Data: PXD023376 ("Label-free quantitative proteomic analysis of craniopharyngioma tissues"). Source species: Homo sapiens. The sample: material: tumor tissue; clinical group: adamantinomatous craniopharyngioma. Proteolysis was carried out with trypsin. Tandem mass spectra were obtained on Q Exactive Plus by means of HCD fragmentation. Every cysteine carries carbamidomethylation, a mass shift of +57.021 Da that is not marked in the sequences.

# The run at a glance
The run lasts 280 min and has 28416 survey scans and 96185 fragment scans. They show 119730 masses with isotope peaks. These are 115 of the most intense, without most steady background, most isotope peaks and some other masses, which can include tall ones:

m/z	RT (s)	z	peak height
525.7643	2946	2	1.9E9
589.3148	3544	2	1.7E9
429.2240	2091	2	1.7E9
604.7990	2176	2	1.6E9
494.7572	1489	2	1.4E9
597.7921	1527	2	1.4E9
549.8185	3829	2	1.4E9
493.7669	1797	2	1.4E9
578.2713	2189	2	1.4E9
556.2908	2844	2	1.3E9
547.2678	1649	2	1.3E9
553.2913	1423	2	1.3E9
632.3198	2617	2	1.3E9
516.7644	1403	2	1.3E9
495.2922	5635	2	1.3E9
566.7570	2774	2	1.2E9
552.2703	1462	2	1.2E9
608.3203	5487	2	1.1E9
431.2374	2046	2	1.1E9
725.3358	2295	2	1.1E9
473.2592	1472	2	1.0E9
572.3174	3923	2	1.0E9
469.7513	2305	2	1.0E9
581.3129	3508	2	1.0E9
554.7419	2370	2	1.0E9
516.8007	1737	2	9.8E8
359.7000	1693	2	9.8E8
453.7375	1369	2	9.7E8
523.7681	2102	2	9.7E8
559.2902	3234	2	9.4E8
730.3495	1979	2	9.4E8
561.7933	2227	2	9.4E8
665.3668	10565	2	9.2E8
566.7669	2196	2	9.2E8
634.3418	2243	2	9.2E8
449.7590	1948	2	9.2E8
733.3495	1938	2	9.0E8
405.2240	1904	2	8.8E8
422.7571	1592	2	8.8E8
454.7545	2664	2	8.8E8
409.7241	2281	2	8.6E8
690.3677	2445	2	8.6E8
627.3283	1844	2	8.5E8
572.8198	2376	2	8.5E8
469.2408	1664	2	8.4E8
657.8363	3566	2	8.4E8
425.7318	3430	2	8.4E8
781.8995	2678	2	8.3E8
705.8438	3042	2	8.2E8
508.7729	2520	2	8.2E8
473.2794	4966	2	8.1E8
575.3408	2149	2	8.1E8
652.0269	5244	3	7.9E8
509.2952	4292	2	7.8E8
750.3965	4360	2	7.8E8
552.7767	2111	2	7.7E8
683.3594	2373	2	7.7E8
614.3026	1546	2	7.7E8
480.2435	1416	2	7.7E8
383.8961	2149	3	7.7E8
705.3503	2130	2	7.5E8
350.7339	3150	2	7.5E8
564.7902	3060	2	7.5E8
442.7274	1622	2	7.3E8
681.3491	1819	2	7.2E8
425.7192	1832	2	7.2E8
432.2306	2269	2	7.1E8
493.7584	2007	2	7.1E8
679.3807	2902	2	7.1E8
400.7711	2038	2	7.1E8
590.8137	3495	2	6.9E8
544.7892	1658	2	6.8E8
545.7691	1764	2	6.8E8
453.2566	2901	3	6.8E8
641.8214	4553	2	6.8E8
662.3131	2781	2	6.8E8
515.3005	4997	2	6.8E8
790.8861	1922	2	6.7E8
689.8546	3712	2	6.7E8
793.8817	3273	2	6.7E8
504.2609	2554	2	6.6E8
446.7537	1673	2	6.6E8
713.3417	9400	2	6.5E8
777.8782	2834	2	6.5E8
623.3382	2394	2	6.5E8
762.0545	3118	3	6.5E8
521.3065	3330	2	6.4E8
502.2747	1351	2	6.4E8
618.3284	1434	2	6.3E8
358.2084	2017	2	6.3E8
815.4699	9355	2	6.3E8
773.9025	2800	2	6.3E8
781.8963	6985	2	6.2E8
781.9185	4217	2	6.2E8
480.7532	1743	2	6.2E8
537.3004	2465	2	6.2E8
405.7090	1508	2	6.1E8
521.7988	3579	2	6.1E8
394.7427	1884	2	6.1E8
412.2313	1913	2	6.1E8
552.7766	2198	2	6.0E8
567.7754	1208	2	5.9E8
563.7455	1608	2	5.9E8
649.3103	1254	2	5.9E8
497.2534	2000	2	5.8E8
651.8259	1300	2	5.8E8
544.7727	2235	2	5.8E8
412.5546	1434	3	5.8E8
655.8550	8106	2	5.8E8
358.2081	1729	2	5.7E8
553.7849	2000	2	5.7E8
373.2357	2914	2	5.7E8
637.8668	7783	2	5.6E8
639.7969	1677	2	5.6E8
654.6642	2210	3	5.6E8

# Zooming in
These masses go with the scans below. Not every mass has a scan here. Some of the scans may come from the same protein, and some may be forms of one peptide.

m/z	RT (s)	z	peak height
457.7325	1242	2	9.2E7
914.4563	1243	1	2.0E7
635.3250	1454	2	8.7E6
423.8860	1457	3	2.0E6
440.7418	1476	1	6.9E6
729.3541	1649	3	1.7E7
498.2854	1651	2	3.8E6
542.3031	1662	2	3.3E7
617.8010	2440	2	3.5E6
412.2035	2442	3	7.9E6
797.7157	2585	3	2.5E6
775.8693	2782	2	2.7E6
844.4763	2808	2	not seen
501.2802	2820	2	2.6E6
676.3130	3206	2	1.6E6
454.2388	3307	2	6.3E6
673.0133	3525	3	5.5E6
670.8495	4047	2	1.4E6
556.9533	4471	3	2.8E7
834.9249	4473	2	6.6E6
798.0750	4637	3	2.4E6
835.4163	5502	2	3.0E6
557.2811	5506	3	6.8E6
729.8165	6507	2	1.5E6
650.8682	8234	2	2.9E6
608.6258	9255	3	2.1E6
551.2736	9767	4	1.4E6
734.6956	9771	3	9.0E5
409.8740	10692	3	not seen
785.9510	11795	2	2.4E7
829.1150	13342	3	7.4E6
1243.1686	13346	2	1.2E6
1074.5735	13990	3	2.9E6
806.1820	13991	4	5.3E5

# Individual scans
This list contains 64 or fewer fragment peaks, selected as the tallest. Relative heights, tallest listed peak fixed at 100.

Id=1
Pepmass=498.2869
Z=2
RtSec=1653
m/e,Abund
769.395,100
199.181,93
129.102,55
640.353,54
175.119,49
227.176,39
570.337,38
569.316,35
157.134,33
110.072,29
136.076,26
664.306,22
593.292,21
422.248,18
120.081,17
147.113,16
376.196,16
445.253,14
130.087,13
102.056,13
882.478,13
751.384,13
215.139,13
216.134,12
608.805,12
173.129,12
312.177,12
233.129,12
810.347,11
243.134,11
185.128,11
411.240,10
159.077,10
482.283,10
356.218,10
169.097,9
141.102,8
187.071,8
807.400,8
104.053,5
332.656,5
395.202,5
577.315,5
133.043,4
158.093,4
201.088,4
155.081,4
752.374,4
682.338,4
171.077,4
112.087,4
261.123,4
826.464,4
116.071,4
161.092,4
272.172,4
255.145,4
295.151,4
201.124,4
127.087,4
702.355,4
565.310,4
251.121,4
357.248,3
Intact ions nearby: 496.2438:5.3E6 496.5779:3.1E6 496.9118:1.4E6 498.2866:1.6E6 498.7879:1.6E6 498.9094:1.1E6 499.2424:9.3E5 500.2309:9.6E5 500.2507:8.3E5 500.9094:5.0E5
Peptide candidates: {"LLEASAVHR": "99%"}
From: Spectrin alpha chain, erythrocytic 1 (SPTA1, P02549)
Annotated peaks: 175.119 = y1; 312.177 = y2; 482.283 = y4; 569.316 = y5; 640.353 = y6; 769.395 = y7; 882.478 = y8; 227.176 = b2; 356.218 = b3; 158.093 = y1-NH3; 295.151 = y2-NH3; 751.384 = y7-H2O; 752.374 = y7-NH3; 376.196 = y7-H2O 2+; 199.181 = a2; 159.077 = int AS; 201.088 = int EA; 215.139 = int LE-CO; 243.134 = int LE; 395.202 = int SAVH; 102.056 = imm E; 110.072 = imm H; 112.087 = imm R-NH3

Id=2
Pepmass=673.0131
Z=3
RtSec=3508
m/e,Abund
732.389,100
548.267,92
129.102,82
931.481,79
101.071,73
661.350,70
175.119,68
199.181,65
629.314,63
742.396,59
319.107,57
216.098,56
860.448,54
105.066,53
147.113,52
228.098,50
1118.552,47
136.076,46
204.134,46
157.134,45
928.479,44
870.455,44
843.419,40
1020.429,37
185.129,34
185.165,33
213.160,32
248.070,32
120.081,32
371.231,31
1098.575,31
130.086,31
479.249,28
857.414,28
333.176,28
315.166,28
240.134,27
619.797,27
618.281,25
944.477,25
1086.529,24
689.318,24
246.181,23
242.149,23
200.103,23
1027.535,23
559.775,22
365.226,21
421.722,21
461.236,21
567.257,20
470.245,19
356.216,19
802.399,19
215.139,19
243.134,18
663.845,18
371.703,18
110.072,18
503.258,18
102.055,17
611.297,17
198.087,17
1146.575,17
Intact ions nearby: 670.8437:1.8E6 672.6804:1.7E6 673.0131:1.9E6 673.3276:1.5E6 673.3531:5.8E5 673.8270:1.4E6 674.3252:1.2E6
Peptide candidates: unidentified

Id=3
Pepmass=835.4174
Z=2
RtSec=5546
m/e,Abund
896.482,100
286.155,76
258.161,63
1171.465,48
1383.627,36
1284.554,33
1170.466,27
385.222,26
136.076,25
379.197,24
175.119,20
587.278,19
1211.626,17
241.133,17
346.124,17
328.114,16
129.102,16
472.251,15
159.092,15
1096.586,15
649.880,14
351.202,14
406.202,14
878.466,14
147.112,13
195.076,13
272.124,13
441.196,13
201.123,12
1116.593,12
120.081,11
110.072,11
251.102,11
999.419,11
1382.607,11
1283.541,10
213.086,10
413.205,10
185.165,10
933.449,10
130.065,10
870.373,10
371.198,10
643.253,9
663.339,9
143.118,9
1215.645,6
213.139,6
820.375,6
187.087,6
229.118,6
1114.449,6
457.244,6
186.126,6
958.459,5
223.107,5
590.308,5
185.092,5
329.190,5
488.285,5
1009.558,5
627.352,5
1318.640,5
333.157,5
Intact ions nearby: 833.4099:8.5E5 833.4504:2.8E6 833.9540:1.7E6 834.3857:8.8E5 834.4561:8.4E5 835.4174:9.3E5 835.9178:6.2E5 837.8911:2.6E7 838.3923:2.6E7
Peptide candidates: {"ETN[+0.9840]LDSLPLVDTHSK": "99%"}
From: Vimentin (VIM, P08670)
Annotated peaks: 147.112 = y1; 371.198 = y3; 472.251 = y4; 587.278 = y5; 896.482 = y8; 1009.558 = y9; 1096.586 = y10; 1211.626 = y11; 346.124 = b3; 129.102 = y1-H2O; 878.466 = y8-H2O; 213.086 = b2-H2O; 328.114 = b3-H2O; 441.196 = b4-H2O; 643.253 = b6-H2O; 413.205 = int DSLP; 110.072 = imm H

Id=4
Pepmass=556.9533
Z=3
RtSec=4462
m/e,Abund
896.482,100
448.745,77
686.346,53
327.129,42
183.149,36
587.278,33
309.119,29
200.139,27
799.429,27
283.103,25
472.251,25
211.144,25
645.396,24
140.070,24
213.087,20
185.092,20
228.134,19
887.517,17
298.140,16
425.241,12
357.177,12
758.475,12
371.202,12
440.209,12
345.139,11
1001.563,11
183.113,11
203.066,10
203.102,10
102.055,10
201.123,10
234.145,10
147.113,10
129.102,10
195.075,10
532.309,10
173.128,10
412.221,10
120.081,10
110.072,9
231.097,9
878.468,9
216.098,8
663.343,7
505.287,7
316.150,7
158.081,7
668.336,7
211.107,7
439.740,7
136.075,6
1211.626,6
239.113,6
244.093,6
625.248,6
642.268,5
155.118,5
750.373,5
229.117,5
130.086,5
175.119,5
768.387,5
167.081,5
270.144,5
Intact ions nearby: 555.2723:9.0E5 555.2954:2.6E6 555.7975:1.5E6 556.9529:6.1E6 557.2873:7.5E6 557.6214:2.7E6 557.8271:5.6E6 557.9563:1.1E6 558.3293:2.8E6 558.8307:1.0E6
Against scan 3, the neutral mass is about 0.98 Da lighter. Recurring here: scan 3's y1, y3, y4, y5, y8 and y11. Moved by the same mass: that scan's b3 to 345.139.
Peptide candidates: {"ETNLDSLPLVDTHSK": "99%"}
From: Vimentin (VIM, P08670)
Annotated peaks: 147.113 = y1; 234.145 = y2; 371.202 = y3; 472.251 = y4; 587.278 = y5; 686.346 = y6; 799.429 = y7; 896.482 = y8; 448.745 = y8 2+; 505.287 = y9 2+; 1211.626 = y11; 231.097 = b2; 345.139 = b3; 129.102 = y1-H2O; 130.086 = y1-NH3; 668.336 = y6-H2O; 878.468 = y8-H2O; 439.740 = y8-H2O 2+; 213.087 = b2-H2O; 327.129 = b3-H2O; 440.209 = b4-H2O; 642.268 = b6-H2O; 102.055 = a1; 203.102 = a2; 173.128 = int SL-CO; 183.113 = int SL-H2O; 183.149 = int LP-CO; 201.123 = int SL; 203.066 = int DS; 211.144 = int LP; 216.098 = int TN; 229.117 = int LD; 239.113 = int TH; 298.140 = int LDS-H2O; 316.150 = int LDS; 425.241 = int PLVD; 663.343 = int PLVDTH; 110.072 = imm H
Likely also present: INEILSNALK (2+, m/z 557.83): 228.134 = b2; 357.177 = b3; 532.309 = y5; 645.396 = y6; 758.475 = y7; 887.517 = y8; 1001.563 = y9

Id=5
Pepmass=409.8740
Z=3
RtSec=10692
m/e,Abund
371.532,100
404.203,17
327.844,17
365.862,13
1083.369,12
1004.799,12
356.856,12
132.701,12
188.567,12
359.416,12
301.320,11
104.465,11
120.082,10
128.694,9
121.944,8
Peptide candidates: {"FMADTKIADSK isolated at M+1": "30%"}
From: Flotillin-2 (FLOT2, Q14254), if the peptide is right
Annotated peaks: 404.203 = b7 2+; 120.082 = imm F

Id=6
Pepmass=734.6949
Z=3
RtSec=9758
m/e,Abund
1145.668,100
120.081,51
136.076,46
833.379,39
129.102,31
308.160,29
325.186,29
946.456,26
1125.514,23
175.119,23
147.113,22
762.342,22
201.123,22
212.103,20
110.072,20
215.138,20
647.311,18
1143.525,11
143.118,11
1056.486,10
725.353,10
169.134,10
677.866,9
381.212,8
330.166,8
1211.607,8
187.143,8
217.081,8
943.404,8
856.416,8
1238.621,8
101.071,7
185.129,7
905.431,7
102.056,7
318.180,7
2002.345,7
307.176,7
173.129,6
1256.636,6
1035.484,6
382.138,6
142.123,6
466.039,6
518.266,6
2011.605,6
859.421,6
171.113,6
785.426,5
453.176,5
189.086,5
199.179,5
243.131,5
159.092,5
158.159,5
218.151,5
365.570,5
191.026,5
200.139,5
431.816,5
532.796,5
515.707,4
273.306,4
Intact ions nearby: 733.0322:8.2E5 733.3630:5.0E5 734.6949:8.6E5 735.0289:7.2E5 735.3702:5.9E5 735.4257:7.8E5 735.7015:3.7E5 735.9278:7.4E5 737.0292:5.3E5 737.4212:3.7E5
Peptide candidates: {"ITDLEHFAESLIADEHYAK": "99%"}
From: Spectrin alpha chain, erythrocytic 1 (SPTA1, P02549)
Annotated peaks: 147.113 = y1; 218.151 = y2; 381.212 = y3; 518.266 = y4; 647.311 = y5; 762.342 = y6; 833.379 = y7; 946.456 = y8; 215.138 = b2; 330.166 = b3; 856.416 = b7; 1056.486 = b9; 1143.525 = b10; 1256.636 = b11; 129.102 = y1-H2O; 200.139 = y2-H2O; 201.123 = y2-NH3; 1125.514 = b10-H2O; 1238.621 = b11-H2O; 187.143 = a2; 185.129 = int IA; 189.086 = int TD-CO; 217.081 = int TD; 243.131 = int LE; 102.056 = imm E; 110.072 = imm H; 120.081 = imm F; 136.076 = imm Y

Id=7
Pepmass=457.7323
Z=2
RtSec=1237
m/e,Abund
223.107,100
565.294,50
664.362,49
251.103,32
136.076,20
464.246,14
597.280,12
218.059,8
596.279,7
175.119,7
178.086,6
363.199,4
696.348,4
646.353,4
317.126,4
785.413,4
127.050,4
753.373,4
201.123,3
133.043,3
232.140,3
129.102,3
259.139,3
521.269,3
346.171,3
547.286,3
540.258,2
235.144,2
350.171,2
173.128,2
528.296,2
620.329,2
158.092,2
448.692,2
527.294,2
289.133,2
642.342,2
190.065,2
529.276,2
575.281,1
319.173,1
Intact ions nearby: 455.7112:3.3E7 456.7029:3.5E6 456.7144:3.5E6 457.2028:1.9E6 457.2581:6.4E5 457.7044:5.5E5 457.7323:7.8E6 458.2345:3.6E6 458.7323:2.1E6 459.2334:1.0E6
Peptide candidates: {"SYVTTSTR": "99%"}
From: Vimentin (VIM, P08670)
Annotated peaks: 175.119 = y1; 363.199 = y3; 464.246 = y4; 565.294 = y5; 664.362 = y6; 251.103 = b2; 350.171 = b3; 158.092 = y1-NH3; 259.139 = y2-NH3; 346.171 = y3-NH3; 547.286 = y5-H2O; 646.353 = y6-H2O; 223.107 = a2; 173.128 = int VT-CO; 201.123 = int VT; 136.076 = imm Y

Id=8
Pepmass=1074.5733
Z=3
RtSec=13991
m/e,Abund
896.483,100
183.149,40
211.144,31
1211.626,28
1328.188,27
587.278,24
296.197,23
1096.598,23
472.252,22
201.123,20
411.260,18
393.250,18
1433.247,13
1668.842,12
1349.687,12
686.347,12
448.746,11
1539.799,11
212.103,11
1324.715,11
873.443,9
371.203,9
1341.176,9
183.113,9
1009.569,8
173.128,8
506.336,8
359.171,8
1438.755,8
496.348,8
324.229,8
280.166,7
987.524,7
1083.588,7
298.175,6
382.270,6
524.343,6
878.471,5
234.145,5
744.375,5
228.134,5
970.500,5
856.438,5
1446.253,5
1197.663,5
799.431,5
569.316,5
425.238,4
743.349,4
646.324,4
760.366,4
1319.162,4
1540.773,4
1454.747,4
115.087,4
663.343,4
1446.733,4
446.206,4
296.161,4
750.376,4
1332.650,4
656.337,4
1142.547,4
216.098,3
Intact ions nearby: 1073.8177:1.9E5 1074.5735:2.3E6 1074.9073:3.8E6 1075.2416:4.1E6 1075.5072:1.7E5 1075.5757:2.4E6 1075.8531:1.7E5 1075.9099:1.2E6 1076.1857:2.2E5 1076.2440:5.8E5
Compared with scan 3, this peptide measures about 1551.88 Da heavier. Recurring here: scan 3's y3, y4, y5, y8, y9, y10 and y11.
Peptide candidates: {"ISLPLPNFSSLNLR[+0.9840]ETNLDSLPLVDTHSK": "90%"}
From: Vimentin (VIM, P08670)
Annotated peaks: 234.145 = y2; 371.203 = y3; 472.252 = y4; 587.278 = y5; 686.347 = y6; 799.431 = y7; 896.483 = y8; 448.746 = y8 2+; 1009.569 = y9; 1096.598 = y10; 1211.626 = y11; 1324.715 = y12; 1438.755 = y13; 1539.799 = y14; 1668.842 = y15; 1349.687 = y24 2+; 1454.747 = y26 2+; 201.123 = b2; 411.260 = b4; 524.343 = b5; 878.471 = y8-H2O; 1341.176 = y24-NH3 2+; 1446.253 = y26-NH3 2+; 183.113 = b2-H2O; 296.197 = b3-H2O; 393.250 = b4-H2O; 506.336 = b5-H2O; 173.128 = a2; 496.348 = a5; 183.149 = int LP-CO; 211.144 = int LP; 212.103 = int PN; 216.098 = int TN; 228.134 = int LN; 280.166 = int SLP-H2O; 298.175 = int SLP; 324.229 = int LPL; 359.171 = int PNF; 425.238 = int PLVD; 446.206 = int PNFS; 646.324 = int PNFSSL; 656.337 = int PLPNFS; 663.343 = int PLVDTH

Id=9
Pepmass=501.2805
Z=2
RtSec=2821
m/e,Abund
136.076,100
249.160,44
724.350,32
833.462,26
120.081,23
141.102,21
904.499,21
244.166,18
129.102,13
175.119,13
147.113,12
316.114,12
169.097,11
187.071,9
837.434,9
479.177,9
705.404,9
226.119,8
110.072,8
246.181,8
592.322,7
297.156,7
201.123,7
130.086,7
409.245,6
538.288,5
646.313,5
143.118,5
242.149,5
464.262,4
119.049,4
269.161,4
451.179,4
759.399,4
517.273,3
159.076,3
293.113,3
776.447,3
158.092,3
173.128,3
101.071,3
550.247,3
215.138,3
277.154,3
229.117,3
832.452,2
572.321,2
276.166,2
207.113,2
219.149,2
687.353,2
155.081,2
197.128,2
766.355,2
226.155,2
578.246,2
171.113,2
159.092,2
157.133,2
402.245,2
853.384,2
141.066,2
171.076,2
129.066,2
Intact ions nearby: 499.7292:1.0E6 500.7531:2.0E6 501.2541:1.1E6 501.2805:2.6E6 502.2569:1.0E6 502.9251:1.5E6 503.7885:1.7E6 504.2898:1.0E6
Peptide candidates: {"PAGALQAAFR": "99%"}
From: Tapasin (TAPBP, O15533)
Annotated peaks: 175.119 = y1; 464.262 = y4; 592.322 = y5; 705.404 = y6; 776.447 = y7; 833.462 = y8; 904.499 = y9; 169.097 = b2; 226.119 = b3; 297.156 = b4; 158.092 = y1-NH3; 141.102 = a2; 269.161 = a4; 242.149 = int GAL; 101.071 = imm Q; 120.081 = imm F

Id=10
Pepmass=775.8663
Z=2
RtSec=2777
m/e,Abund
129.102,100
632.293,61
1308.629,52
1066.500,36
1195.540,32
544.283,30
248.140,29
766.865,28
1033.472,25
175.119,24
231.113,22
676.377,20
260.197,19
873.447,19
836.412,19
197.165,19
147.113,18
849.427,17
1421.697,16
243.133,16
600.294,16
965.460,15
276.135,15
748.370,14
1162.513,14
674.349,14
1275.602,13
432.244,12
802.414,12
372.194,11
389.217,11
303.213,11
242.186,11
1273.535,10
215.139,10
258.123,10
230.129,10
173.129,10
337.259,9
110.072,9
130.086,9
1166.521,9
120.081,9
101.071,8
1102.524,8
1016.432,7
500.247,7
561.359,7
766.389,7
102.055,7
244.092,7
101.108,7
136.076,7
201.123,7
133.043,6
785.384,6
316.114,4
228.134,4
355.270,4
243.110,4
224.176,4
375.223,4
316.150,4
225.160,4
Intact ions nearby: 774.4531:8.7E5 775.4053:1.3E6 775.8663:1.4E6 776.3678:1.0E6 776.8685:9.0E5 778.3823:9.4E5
Peptide candidates: {"QFLECAQNQGDIK": "99%"}
From: Coiled-coil-helix-coiled-coil-helix domain-containing protein 2 (CHCHD2, Q9Y6H1) (or a close relative)
Annotated peaks: 147.113 = y1; 260.197 = y2; 375.223 = y3; 432.244 = y4; 674.349 = y6; 802.414 = y7; 873.447 = y8; 1033.472 = y9; 1162.513 = y10; 1275.602 = y11; 276.135 = b2; 389.217 = b3; 129.102 = y1-H2O; 130.086 = y1-NH3; 242.186 = y2-H2O; 785.384 = y7-NH3; 1016.432 = y9-NH3; 258.123 = b2-H2O; 372.194 = b3-NH3; 500.247 = b4-H2O; 1273.535 = b11-H2O; 101.071 = a1; 248.140 = a2; 766.865 = precursor-H2O 2+; 101.108 = imm K; 102.055 = imm E; 120.081 = imm F; 133.043 = imm C(cam)

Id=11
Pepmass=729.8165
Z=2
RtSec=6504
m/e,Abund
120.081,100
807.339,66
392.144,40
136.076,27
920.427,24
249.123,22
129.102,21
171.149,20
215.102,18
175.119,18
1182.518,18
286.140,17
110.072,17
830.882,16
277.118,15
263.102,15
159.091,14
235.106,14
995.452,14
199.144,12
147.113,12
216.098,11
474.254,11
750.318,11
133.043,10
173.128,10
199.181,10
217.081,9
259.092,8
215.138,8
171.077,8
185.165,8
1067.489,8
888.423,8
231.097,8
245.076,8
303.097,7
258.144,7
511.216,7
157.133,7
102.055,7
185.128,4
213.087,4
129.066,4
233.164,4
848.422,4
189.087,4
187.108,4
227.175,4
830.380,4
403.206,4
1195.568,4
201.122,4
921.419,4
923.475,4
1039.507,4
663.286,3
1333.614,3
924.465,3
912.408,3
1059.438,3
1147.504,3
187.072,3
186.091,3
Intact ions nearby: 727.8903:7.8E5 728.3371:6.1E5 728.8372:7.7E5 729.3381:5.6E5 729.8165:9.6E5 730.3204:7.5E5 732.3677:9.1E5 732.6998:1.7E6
Peptide candidates: {"FEDFLGSMENNR": "99%"}
From: Spectrin beta chain, erythrocytic (SPTB, P11277)
Annotated peaks: 175.119 = y1; 403.206 = y3; 663.286 = y5; 750.318 = y6; 807.339 = y7; 920.427 = y8; 1067.489 = y9; 1182.518 = y10; 277.118 = b2; 392.144 = b3; 249.123 = a2; 217.081 = int ED-CO; 235.106 = int DF-CO; 245.076 = int ED; 258.144 = int LGS; 263.102 = int DF; 102.055 = imm E; 120.081 = imm F

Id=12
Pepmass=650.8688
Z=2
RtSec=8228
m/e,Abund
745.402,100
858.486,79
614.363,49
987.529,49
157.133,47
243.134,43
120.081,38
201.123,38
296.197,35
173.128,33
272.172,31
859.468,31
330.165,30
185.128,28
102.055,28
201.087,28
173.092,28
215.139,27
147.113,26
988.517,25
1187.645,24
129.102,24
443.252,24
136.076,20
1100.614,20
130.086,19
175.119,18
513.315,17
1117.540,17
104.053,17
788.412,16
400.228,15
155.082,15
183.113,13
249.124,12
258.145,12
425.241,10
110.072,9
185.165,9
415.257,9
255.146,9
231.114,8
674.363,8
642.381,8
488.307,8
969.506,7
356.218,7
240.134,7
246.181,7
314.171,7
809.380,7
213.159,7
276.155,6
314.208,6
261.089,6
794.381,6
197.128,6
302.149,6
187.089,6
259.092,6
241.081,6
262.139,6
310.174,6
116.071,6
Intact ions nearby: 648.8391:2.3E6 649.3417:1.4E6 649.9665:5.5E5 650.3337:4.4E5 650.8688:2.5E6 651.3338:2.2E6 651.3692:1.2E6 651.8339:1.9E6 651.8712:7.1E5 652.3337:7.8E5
Peptide candidates: {"ISLEIMTLQPR": "99%"}
From: Flotillin-2 (FLOT2, Q14254)
Annotated peaks: 175.119 = y1; 272.172 = y2; 400.228 = y3; 513.315 = y4; 614.363 = y5; 745.402 = y6; 858.486 = y7; 987.529 = y8; 1100.614 = y9; 1187.645 = y10; 201.123 = b2; 314.208 = b3; 443.252 = b4; 255.146 = y2-NH3; 183.113 = b2-H2O; 296.197 = b3-H2O; 425.241 = b4-H2O; 173.128 = a2; 415.257 = a4; 197.128 = int TL-H2O; 215.139 = int TL; 243.134 = int LE; 330.165 = int SLE; 356.218 = int LEI; 102.055 = imm E; 104.053 = imm M

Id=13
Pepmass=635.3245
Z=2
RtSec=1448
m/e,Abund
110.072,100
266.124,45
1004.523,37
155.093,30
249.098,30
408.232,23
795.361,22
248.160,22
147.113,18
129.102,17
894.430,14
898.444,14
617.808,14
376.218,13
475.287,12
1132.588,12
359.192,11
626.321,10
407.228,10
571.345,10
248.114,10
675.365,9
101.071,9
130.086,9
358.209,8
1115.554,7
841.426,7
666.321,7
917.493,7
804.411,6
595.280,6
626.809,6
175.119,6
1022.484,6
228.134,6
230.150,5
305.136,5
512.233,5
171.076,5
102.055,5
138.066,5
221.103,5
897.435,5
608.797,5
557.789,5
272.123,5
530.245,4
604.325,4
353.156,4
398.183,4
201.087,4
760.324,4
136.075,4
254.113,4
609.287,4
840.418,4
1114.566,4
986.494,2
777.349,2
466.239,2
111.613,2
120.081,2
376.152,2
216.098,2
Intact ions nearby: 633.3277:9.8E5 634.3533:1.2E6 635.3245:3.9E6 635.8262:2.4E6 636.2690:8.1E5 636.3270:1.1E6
Peptide candidates: {"HQSLEAEVQTK": "99%"}
From: Spectrin alpha chain, erythrocytic 1 (SPTA1, P02549)
Annotated peaks: 147.113 = y1; 248.160 = y2; 376.218 = y3; 475.287 = y4; 604.325 = y5; 675.365 = y6; 804.411 = y7; 917.493 = y8; 1004.523 = y9; 1132.588 = y10; 266.124 = b2; 353.156 = b3; 466.239 = b4; 595.280 = b5; 666.321 = b6; 795.361 = b7; 398.183 = b7 2+; 894.430 = b8; 1022.484 = b9; 129.102 = y1-H2O; 130.086 = y1-NH3; 230.150 = y2-H2O; 358.209 = y3-H2O; 359.192 = y3-NH3; 1114.566 = y10-H2O; 1115.554 = y10-NH3; 557.789 = y10-H2O 2+; 248.114 = b2-H2O; 249.098 = b2-NH3; 777.349 = b7-H2O; 626.321 = precursor-H2O 2+; 626.809 = precursor-NH3 2+; 201.087 = int EA; 216.098 = int QS; 228.134 = int VQ; 101.071 = imm Q; 102.055 = imm E; 110.072 = imm H

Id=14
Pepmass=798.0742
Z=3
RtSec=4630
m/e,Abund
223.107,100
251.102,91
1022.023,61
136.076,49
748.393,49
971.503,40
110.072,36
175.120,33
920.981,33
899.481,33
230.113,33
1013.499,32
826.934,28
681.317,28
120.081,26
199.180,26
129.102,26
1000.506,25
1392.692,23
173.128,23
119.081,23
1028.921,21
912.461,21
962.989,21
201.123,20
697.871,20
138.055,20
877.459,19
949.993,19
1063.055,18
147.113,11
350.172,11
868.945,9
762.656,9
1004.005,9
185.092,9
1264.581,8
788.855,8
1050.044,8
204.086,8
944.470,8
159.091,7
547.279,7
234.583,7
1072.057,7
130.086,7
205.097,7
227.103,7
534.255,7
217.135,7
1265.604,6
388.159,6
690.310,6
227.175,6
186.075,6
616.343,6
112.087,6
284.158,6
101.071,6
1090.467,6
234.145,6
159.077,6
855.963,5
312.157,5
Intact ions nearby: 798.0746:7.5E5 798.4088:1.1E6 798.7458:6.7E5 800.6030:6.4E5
Compared with scan 7, this peptide measures about 1477.75 Da heavier. Shared peaks include scan 7's b2, b3 and y1.
Peptide candidates: {"SYVTTSTR[+0.9840]TYSLGSALRPSTSR": "90%"}
From: Vimentin (VIM, P08670)
Annotated peaks: 175.120 = y1; 547.279 = y5; 616.343 = y12 2+; 697.871 = y13 2+; 748.393 = y14 2+; 826.934 = y15 2+; 877.459 = y16 2+; 920.981 = y17 2+; 971.503 = y18 2+; 1022.023 = y19 2+; 251.102 = b2; 350.172 = b3; 868.945 = y16-NH3 2+; 912.461 = y17-NH3 2+; 1013.499 = y19-NH3 2+; 1063.055 = y20-NH3 2+; 534.255 = b5-H2O; 962.989 = b18-H2O 2+; 223.107 = a2; 159.077 = int SA; 173.128 = int VT-CO; 185.092 = int PS; 201.123 = int VT; 112.087 = imm R-NH3; 136.076 = imm Y

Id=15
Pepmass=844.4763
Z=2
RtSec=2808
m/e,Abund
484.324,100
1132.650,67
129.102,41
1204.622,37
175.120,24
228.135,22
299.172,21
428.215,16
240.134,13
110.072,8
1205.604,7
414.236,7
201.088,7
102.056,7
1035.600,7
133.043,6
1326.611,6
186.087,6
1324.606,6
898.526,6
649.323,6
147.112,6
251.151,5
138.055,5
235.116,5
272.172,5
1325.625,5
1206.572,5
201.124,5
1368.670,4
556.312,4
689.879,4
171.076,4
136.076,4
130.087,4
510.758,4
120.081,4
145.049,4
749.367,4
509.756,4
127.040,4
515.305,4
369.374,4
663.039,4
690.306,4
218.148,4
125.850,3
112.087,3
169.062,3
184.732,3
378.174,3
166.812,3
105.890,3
Peptide candidates: {"LNAEKPHSIVDPLVR": "99%"}
From: 1-phosphatidylinositol 4,5-bisphosphate phosphodiesterase delta-3 (PLCD3, Q8N3E9)
Annotated peaks: 175.120 = y1; 484.324 = y4; 898.526 = y8; 1035.600 = y9; 1132.650 = y10; 228.135 = b2; 299.172 = b3; 428.215 = b4; 556.312 = b5; 1204.622 = b11; 186.087 = int NA; 201.088 = int AE; 201.124 = int SI; 102.056 = imm E; 110.072 = imm H; 112.087 = imm R-NH3

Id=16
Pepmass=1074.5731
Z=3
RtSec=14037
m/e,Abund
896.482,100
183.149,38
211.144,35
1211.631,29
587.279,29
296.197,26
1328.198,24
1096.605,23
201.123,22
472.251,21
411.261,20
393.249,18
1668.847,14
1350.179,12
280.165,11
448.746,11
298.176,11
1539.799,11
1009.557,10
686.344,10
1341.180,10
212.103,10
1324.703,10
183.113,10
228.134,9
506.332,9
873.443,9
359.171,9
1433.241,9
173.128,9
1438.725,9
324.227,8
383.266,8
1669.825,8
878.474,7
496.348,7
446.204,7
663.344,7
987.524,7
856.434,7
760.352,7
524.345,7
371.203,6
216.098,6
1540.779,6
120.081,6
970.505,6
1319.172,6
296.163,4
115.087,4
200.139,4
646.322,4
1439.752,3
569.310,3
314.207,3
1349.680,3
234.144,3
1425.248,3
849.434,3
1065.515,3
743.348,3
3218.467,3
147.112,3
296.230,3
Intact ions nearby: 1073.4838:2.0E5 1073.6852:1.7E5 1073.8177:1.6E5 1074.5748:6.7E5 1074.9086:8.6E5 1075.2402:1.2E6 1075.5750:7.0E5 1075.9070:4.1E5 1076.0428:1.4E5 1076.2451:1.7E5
Same precursor as scan 8. Shared peaks include scan 8's y8 2+, y9, y10, y11, y12, y14, y15 and y24 2+.
Peptide candidates: {"ISLPLPNFSSLNLR[+0.9840]ETNLDSLPLVDTHSK": "70%", "ISLPLPNFSSLNLRETN[+0.9840]LDSLPLVDTHSK": "25%"}
Same sequence; the site is what is uncertain.
From: Vimentin (VIM, P08670)
Annotated peaks under the best match: 147.112 = y1; 234.144 = y2; 371.203 = y3; 472.251 = y4; 587.279 = y5; 686.344 = y6; 896.482 = y8; 448.746 = y8 2+; 1009.557 = y9; 1096.605 = y10; 1211.631 = y11; 1324.703 = y12; 1539.799 = y14; 1668.847 = y15; 1349.680 = y24 2+; 201.123 = b2; 314.207 = b3; 411.261 = b4; 524.345 = b5; 878.474 = y8-H2O; 1341.180 = y24-NH3 2+; 183.113 = b2-H2O; 296.197 = b3-H2O; 393.249 = b4-H2O; 506.332 = b5-H2O; 173.128 = a2; 383.266 = a4; 496.348 = a5; 183.149 = int LP-CO; 200.139 = int LN-CO; 211.144 = int LP; 212.103 = int PN; 216.098 = int TN; 228.134 = int LN; 280.165 = int SLP-H2O; 298.176 = int SLP; 324.227 = int LPL; 359.171 = int PNF; 446.204 = int PNFS; 569.310 = int PLPNF; 646.322 = int PNFSSL; 663.344 = int PLVDTH; 120.081 = imm F

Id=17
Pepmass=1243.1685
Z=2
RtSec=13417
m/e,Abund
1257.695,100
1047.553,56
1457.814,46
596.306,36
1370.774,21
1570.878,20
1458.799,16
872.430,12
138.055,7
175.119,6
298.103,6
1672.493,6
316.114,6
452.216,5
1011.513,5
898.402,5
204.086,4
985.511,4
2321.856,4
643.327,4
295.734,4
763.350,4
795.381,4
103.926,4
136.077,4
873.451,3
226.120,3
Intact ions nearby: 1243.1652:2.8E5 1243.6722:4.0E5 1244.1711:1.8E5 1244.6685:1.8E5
Peptide candidates: {"LLEGEESRISLPLPNFSSLNLR isolated at M+1": "90%"}
From: Vimentin (VIM, P08670)
Annotated peaks: 175.119 = y1; 1047.553 = y9; 1257.695 = y11; 1370.774 = y12; 1457.814 = y13; 1570.878 = y14; 985.511 = b18 2+; 298.103 = int EGE-H2O; 316.114 = int EGE

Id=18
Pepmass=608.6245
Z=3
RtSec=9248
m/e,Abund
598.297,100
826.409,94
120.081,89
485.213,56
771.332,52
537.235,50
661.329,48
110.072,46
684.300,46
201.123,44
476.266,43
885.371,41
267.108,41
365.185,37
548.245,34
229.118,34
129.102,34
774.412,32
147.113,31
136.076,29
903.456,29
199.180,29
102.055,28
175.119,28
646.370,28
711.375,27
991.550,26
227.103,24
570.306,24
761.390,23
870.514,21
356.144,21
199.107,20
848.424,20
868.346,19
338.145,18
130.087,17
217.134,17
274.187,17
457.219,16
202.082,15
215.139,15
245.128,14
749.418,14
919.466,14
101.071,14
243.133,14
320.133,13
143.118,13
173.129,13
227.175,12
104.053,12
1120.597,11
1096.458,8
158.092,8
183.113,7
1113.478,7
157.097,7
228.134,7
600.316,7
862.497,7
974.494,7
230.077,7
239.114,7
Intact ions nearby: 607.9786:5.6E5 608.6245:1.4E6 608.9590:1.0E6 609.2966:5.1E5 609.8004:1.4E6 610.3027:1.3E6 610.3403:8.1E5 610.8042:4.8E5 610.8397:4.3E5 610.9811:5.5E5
Peptide candidates: {"HEAFLLDLNSFGDSMK": "99%"}
From: Spectrin alpha chain, erythrocytic 1 (SPTA1, P02549)
Annotated peaks: 147.113 = y1; 365.185 = y3; 537.235 = y5; 684.300 = y6; 771.332 = y7; 885.371 = y8; 1113.478 = y10; 267.108 = b2; 338.145 = b3; 485.213 = b4; 598.297 = b5; 711.375 = b6; 826.409 = b7; 129.102 = y1-H2O; 130.087 = y1-NH3; 868.346 = y8-NH3; 1096.458 = y10-NH3; 548.245 = y10-H2O 2+; 661.329 = y12-H2O 2+; 320.133 = b3-H2O; 239.114 = a2; 457.219 = a4; 570.306 = a5; 199.180 = int LL-CO; 201.123 = int LD-CO; 202.082 = int NS; 227.175 = int LL; 228.134 = int LN; 229.118 = int LD; 102.055 = imm E; 104.053 = imm M; 110.072 = imm H; 120.081 = imm F
Likely also present: RFDEILEASDGIMVAR (3+, m/z 607.98): 175.119 = y1; 476.266 = y4; 646.370 = y6; 761.390 = y7; 774.412 = b6; 848.424 = y8; 903.456 = b7; 919.466 = y9; 974.494 = b8

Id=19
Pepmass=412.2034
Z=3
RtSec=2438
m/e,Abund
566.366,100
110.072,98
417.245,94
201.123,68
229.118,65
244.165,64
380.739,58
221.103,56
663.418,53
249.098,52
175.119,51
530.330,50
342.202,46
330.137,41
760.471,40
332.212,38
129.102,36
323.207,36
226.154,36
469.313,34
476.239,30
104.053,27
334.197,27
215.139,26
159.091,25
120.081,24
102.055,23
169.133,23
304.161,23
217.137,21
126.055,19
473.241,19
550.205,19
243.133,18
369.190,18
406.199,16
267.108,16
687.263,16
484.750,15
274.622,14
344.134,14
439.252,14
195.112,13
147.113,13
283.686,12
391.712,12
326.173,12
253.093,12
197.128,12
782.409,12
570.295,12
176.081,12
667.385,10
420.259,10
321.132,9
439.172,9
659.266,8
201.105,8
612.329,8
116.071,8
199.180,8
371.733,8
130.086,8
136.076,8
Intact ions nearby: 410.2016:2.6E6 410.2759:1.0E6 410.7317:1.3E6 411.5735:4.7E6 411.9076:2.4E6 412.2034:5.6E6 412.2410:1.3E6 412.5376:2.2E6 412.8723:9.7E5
Peptide candidates: {"EHWDHLLER": "99%"}
From: Spectrin alpha chain, erythrocytic 1 (SPTA1, P02549)
Annotated peaks: 175.119 = y1; 304.161 = y2; 417.245 = y3; 530.330 = y4; 667.385 = y5; 334.197 = y5 2+; 782.409 = y6; 391.712 = y6 2+; 484.750 = y7 2+; 369.190 = y8 3+; 267.108 = b2; 476.239 = y7-NH3 2+; 249.098 = b2-H2O; 550.205 = b4-H2O; 687.263 = b5-H2O; 344.134 = b5-H2O 2+; 102.055 = a1; 406.199 = precursor-H2O 3+; 439.172 = int HWD; 110.072 = imm H; 159.091 = imm W
Likely also present: VEIMPPPPKPK (3+, m/z 411.57): 147.113 = y1; 229.118 = b2; 244.165 = y2; 342.202 = b3; 469.313 = y4; 473.241 = b4; 566.366 = y5; 570.295 = b5; 663.418 = y6; 760.471 = y7

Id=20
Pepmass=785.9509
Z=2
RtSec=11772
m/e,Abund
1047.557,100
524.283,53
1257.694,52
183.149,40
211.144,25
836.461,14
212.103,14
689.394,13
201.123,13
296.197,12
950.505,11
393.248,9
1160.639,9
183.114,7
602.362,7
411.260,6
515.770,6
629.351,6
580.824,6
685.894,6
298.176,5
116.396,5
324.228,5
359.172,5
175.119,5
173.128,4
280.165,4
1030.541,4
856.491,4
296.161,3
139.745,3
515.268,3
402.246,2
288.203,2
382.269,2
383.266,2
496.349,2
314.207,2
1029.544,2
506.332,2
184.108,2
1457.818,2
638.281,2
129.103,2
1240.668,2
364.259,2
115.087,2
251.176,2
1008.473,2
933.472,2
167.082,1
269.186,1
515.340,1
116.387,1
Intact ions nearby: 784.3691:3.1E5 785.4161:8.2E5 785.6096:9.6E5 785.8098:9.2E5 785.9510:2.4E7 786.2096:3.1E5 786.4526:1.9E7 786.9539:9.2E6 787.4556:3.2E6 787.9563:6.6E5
Compared with scan 8, this peptide measures about 1650.81 Da lighter. The peaks in common include scan 8's b2 and b4. Shifted by that mass, divided by the ion's charge: scan 8's y24 2+ to 524.283 (y9 2+ here), y26 2+ to 629.351 (y11 2+ here).
Peptide candidates: {"ISLPLPNFSSLNLR": "99%"}
From: Vimentin (VIM, P08670)
Annotated peaks: 175.119 = y1; 288.203 = y2; 402.246 = y3; 602.362 = y5; 689.394 = y6; 836.461 = y7; 950.505 = y8; 1047.557 = y9; 524.283 = y9 2+; 1160.639 = y10; 580.824 = y10 2+; 1257.694 = y11; 629.351 = y11 2+; 685.894 = y12 2+; 1457.818 = y13; 201.123 = b2; 314.207 = b3; 411.260 = b4; 933.472 = y8-NH3; 1029.544 = y9-H2O; 515.770 = y9-NH3 2+; 1240.668 = y11-NH3; 183.114 = b2-H2O; 296.197 = b3-H2O; 393.248 = b4-H2O; 506.332 = b5-H2O; 173.128 = a2; 383.266 = a4; 183.149 = int LP-CO; 184.108 = int PN-CO; 211.144 = int LP; 212.103 = int PN; 280.165 = int SLP-H2O; 298.176 = int SLP; 324.228 = int LPL; 359.172 = int PNF

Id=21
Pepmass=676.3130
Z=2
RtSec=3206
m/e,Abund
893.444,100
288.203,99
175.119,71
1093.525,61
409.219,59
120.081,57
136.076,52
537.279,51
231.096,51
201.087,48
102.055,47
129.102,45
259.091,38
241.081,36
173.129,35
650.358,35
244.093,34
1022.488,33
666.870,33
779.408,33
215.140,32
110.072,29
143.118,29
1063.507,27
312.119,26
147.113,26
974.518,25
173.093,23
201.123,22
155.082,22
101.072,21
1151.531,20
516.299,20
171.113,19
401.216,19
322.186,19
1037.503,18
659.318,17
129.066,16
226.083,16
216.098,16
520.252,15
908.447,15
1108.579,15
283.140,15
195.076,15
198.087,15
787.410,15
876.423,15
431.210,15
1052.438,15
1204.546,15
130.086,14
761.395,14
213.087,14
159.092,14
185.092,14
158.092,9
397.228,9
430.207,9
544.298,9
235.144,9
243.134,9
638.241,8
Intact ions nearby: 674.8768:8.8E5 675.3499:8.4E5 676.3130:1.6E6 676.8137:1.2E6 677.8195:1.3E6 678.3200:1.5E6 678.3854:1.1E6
Peptide candidates: {"EEAENT[+27.9949]LQSFR": "90%"}
From: Vimentin (VIM, P08670)
Annotated peaks: 175.119 = y1; 322.186 = y2; 409.219 = y3; 537.279 = y4; 650.358 = y5; 779.408 = y6; 893.444 = y7; 1022.488 = y8; 1093.525 = y9; 259.091 = b2; 158.092 = y1-NH3; 520.252 = y4-NH3; 761.395 = y6-H2O; 876.423 = y7-NH3; 1204.546 = y10-H2O; 241.081 = b2-H2O; 312.119 = b3-H2O; 102.055 = a1; 231.096 = a2; 173.093 = int EA-CO; 198.087 = int QS-H2O; 201.087 = int EA; 215.140 = int T[+27.9949]L-CO; 216.098 = int QS; 226.083 = int EN-H2O; 243.134 = int T[+27.9949]L; 244.093 = int EN; 101.072 = imm Q; 120.081 = imm F

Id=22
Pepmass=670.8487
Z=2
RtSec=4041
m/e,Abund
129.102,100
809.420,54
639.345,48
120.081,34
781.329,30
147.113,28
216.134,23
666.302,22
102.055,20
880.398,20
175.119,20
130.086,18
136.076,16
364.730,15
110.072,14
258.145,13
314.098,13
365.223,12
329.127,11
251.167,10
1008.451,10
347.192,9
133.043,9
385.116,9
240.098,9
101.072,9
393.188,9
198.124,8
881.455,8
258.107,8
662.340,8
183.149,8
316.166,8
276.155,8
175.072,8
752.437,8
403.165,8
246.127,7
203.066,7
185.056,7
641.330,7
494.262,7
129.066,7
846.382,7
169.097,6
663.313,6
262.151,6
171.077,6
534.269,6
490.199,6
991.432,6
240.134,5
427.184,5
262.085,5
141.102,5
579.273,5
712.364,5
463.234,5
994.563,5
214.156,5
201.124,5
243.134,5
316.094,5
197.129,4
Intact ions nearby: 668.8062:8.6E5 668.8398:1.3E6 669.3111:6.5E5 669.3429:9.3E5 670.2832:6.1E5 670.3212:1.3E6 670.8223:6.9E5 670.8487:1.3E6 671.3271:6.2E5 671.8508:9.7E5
Peptide candidates: {"VSCLEIPGPSGPK": "90%"}
From: Collagen alpha-2(VI) chain (COL6A2, P12110)
Annotated peaks: 147.113 = y1; 639.345 = y7; 752.437 = y8; 881.455 = y9; 994.563 = y10; 129.102 = y1-H2O; 130.086 = y1-NH3; 169.097 = b2-H2O; 329.127 = b3-H2O; 662.340 = precursor-NH3 2+; 102.055 = imm E; 133.043 = imm C(cam)

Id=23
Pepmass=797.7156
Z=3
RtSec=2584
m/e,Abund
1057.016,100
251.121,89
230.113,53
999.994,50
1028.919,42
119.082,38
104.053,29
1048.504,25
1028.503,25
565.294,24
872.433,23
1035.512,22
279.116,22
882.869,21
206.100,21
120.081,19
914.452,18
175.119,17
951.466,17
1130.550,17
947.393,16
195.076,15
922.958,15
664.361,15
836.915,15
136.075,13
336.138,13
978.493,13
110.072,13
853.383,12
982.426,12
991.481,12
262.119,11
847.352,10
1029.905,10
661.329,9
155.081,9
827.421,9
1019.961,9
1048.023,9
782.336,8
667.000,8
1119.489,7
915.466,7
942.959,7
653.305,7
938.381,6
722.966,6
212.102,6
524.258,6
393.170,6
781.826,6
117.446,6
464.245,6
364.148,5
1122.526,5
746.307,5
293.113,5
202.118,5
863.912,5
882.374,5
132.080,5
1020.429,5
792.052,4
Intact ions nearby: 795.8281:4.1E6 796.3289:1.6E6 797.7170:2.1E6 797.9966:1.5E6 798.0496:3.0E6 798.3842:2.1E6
Peptide candidates: {"MFGGPGTASRPSSSR[+0.9840]SYVTTSTR": "50%", "MFGGPGTASR[+0.9840]PSSSRSYVTTSTR": "40%"}
Same sequence; the site is what is uncertain.
From: Vimentin (VIM, P08670)
Annotated peaks under the best match: 175.119 = y1; 464.245 = y4; 565.294 = y5; 664.361 = y6; 827.421 = y7; 914.452 = y8; 836.915 = y15 2+; 872.433 = y16 2+; 922.958 = y17 2+; 951.466 = y18 2+; 999.994 = y19 2+; 1028.503 = y20 2+; 1057.016 = y21 2+; 1130.550 = y22 2+; 279.116 = b2; 336.138 = b3; 863.912 = y16-NH3 2+; 942.959 = y18-NH3 2+; 991.481 = y19-NH3 2+; 1048.504 = y21-NH3 2+; 251.121 = a2; 155.081 = int GP; 212.102 = int GGP; 230.113 = int GTA; 262.119 = int FGG; 104.053 = imm M; 120.081 = imm F; 136.075 = imm Y

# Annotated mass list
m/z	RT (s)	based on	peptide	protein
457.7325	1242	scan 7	SYVTTSTR	VIM
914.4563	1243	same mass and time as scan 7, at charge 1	SYVTTSTR	VIM
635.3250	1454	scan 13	HQSLEAEVQTK	SPTA1
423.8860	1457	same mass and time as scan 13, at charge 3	HQSLEAEVQTK	SPTA1
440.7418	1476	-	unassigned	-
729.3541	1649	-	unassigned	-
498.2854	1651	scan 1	LLEASAVHR	SPTA1
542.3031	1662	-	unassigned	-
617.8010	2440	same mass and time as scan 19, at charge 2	EHWDHLLER	SPTA1
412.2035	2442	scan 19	EHWDHLLER	SPTA1
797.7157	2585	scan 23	MFGGPGTASRPSSSR[+0.9840]SYVTTSTR (site uncertain)	VIM
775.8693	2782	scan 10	QFLECAQNQGDIK	CHCHD2 (or a close relative)
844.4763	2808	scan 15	LNAEKPHSIVDPLVR	PLCD3
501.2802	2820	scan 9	PAGALQAAFR	TAPBP
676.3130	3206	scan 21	EEAENT[+27.9949]LQSFR	VIM
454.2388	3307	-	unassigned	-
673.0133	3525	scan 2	unassigned	-
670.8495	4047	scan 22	VSCLEIPGPSGPK	COL6A2
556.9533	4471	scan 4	ETNLDSLPLVDTHSK	VIM
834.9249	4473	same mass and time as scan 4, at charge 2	ETNLDSLPLVDTHSK	VIM
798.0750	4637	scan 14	SYVTTSTR[+0.9840]TYSLGSALRPSTSR	VIM
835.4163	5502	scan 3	ETN[+0.9840]LDSLPLVDTHSK	VIM
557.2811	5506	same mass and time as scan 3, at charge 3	ETN[+0.9840]LDSLPLVDTHSK	VIM
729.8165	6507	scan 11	FEDFLGSMENNR	SPTB
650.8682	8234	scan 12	ISLEIMTLQPR	FLOT2
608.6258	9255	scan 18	HEAFLLDLNSFGDSMK	SPTA1
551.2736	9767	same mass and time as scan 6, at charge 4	ITDLEHFAESLIADEHYAK	SPTA1
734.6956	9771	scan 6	ITDLEHFAESLIADEHYAK	SPTA1
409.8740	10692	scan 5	FMADTKIADSK isolated at M+1 (only a guess)	FLOT2, if the peptide is right
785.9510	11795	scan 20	ISLPLPNFSSLNLR	VIM
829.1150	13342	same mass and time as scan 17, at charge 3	LLEGEESRISLPLPNFSSLNLR isolated at M+1	VIM
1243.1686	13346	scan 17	LLEGEESRISLPLPNFSSLNLR isolated at M+1	VIM
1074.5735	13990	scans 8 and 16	ISLPLPNFSSLNLR[+0.9840]ETNLDSLPLVDTHSK	VIM
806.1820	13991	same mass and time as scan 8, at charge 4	ISLPLPNFSSLNLR[+0.9840]ETNLDSLPLVDTHSK	VIM

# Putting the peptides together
- Scans 1, 6, 13, 18 and 19: 5 peptides of Spectrin alpha chain, erythrocytic 1 (SPTA1, P02549). These scans cover residues 94-104, 941-956, 1450-1468, 1587-1595 and 2020-2028 of its 2419 residues.
- Scans 3, 4, 7, 8, 14, 16, 17, 20, 21 and 23: 8 peptides of Vimentin (VIM, P08670). These scans cover residues 14-50, 197-207 and 403-439 of its 466 residues.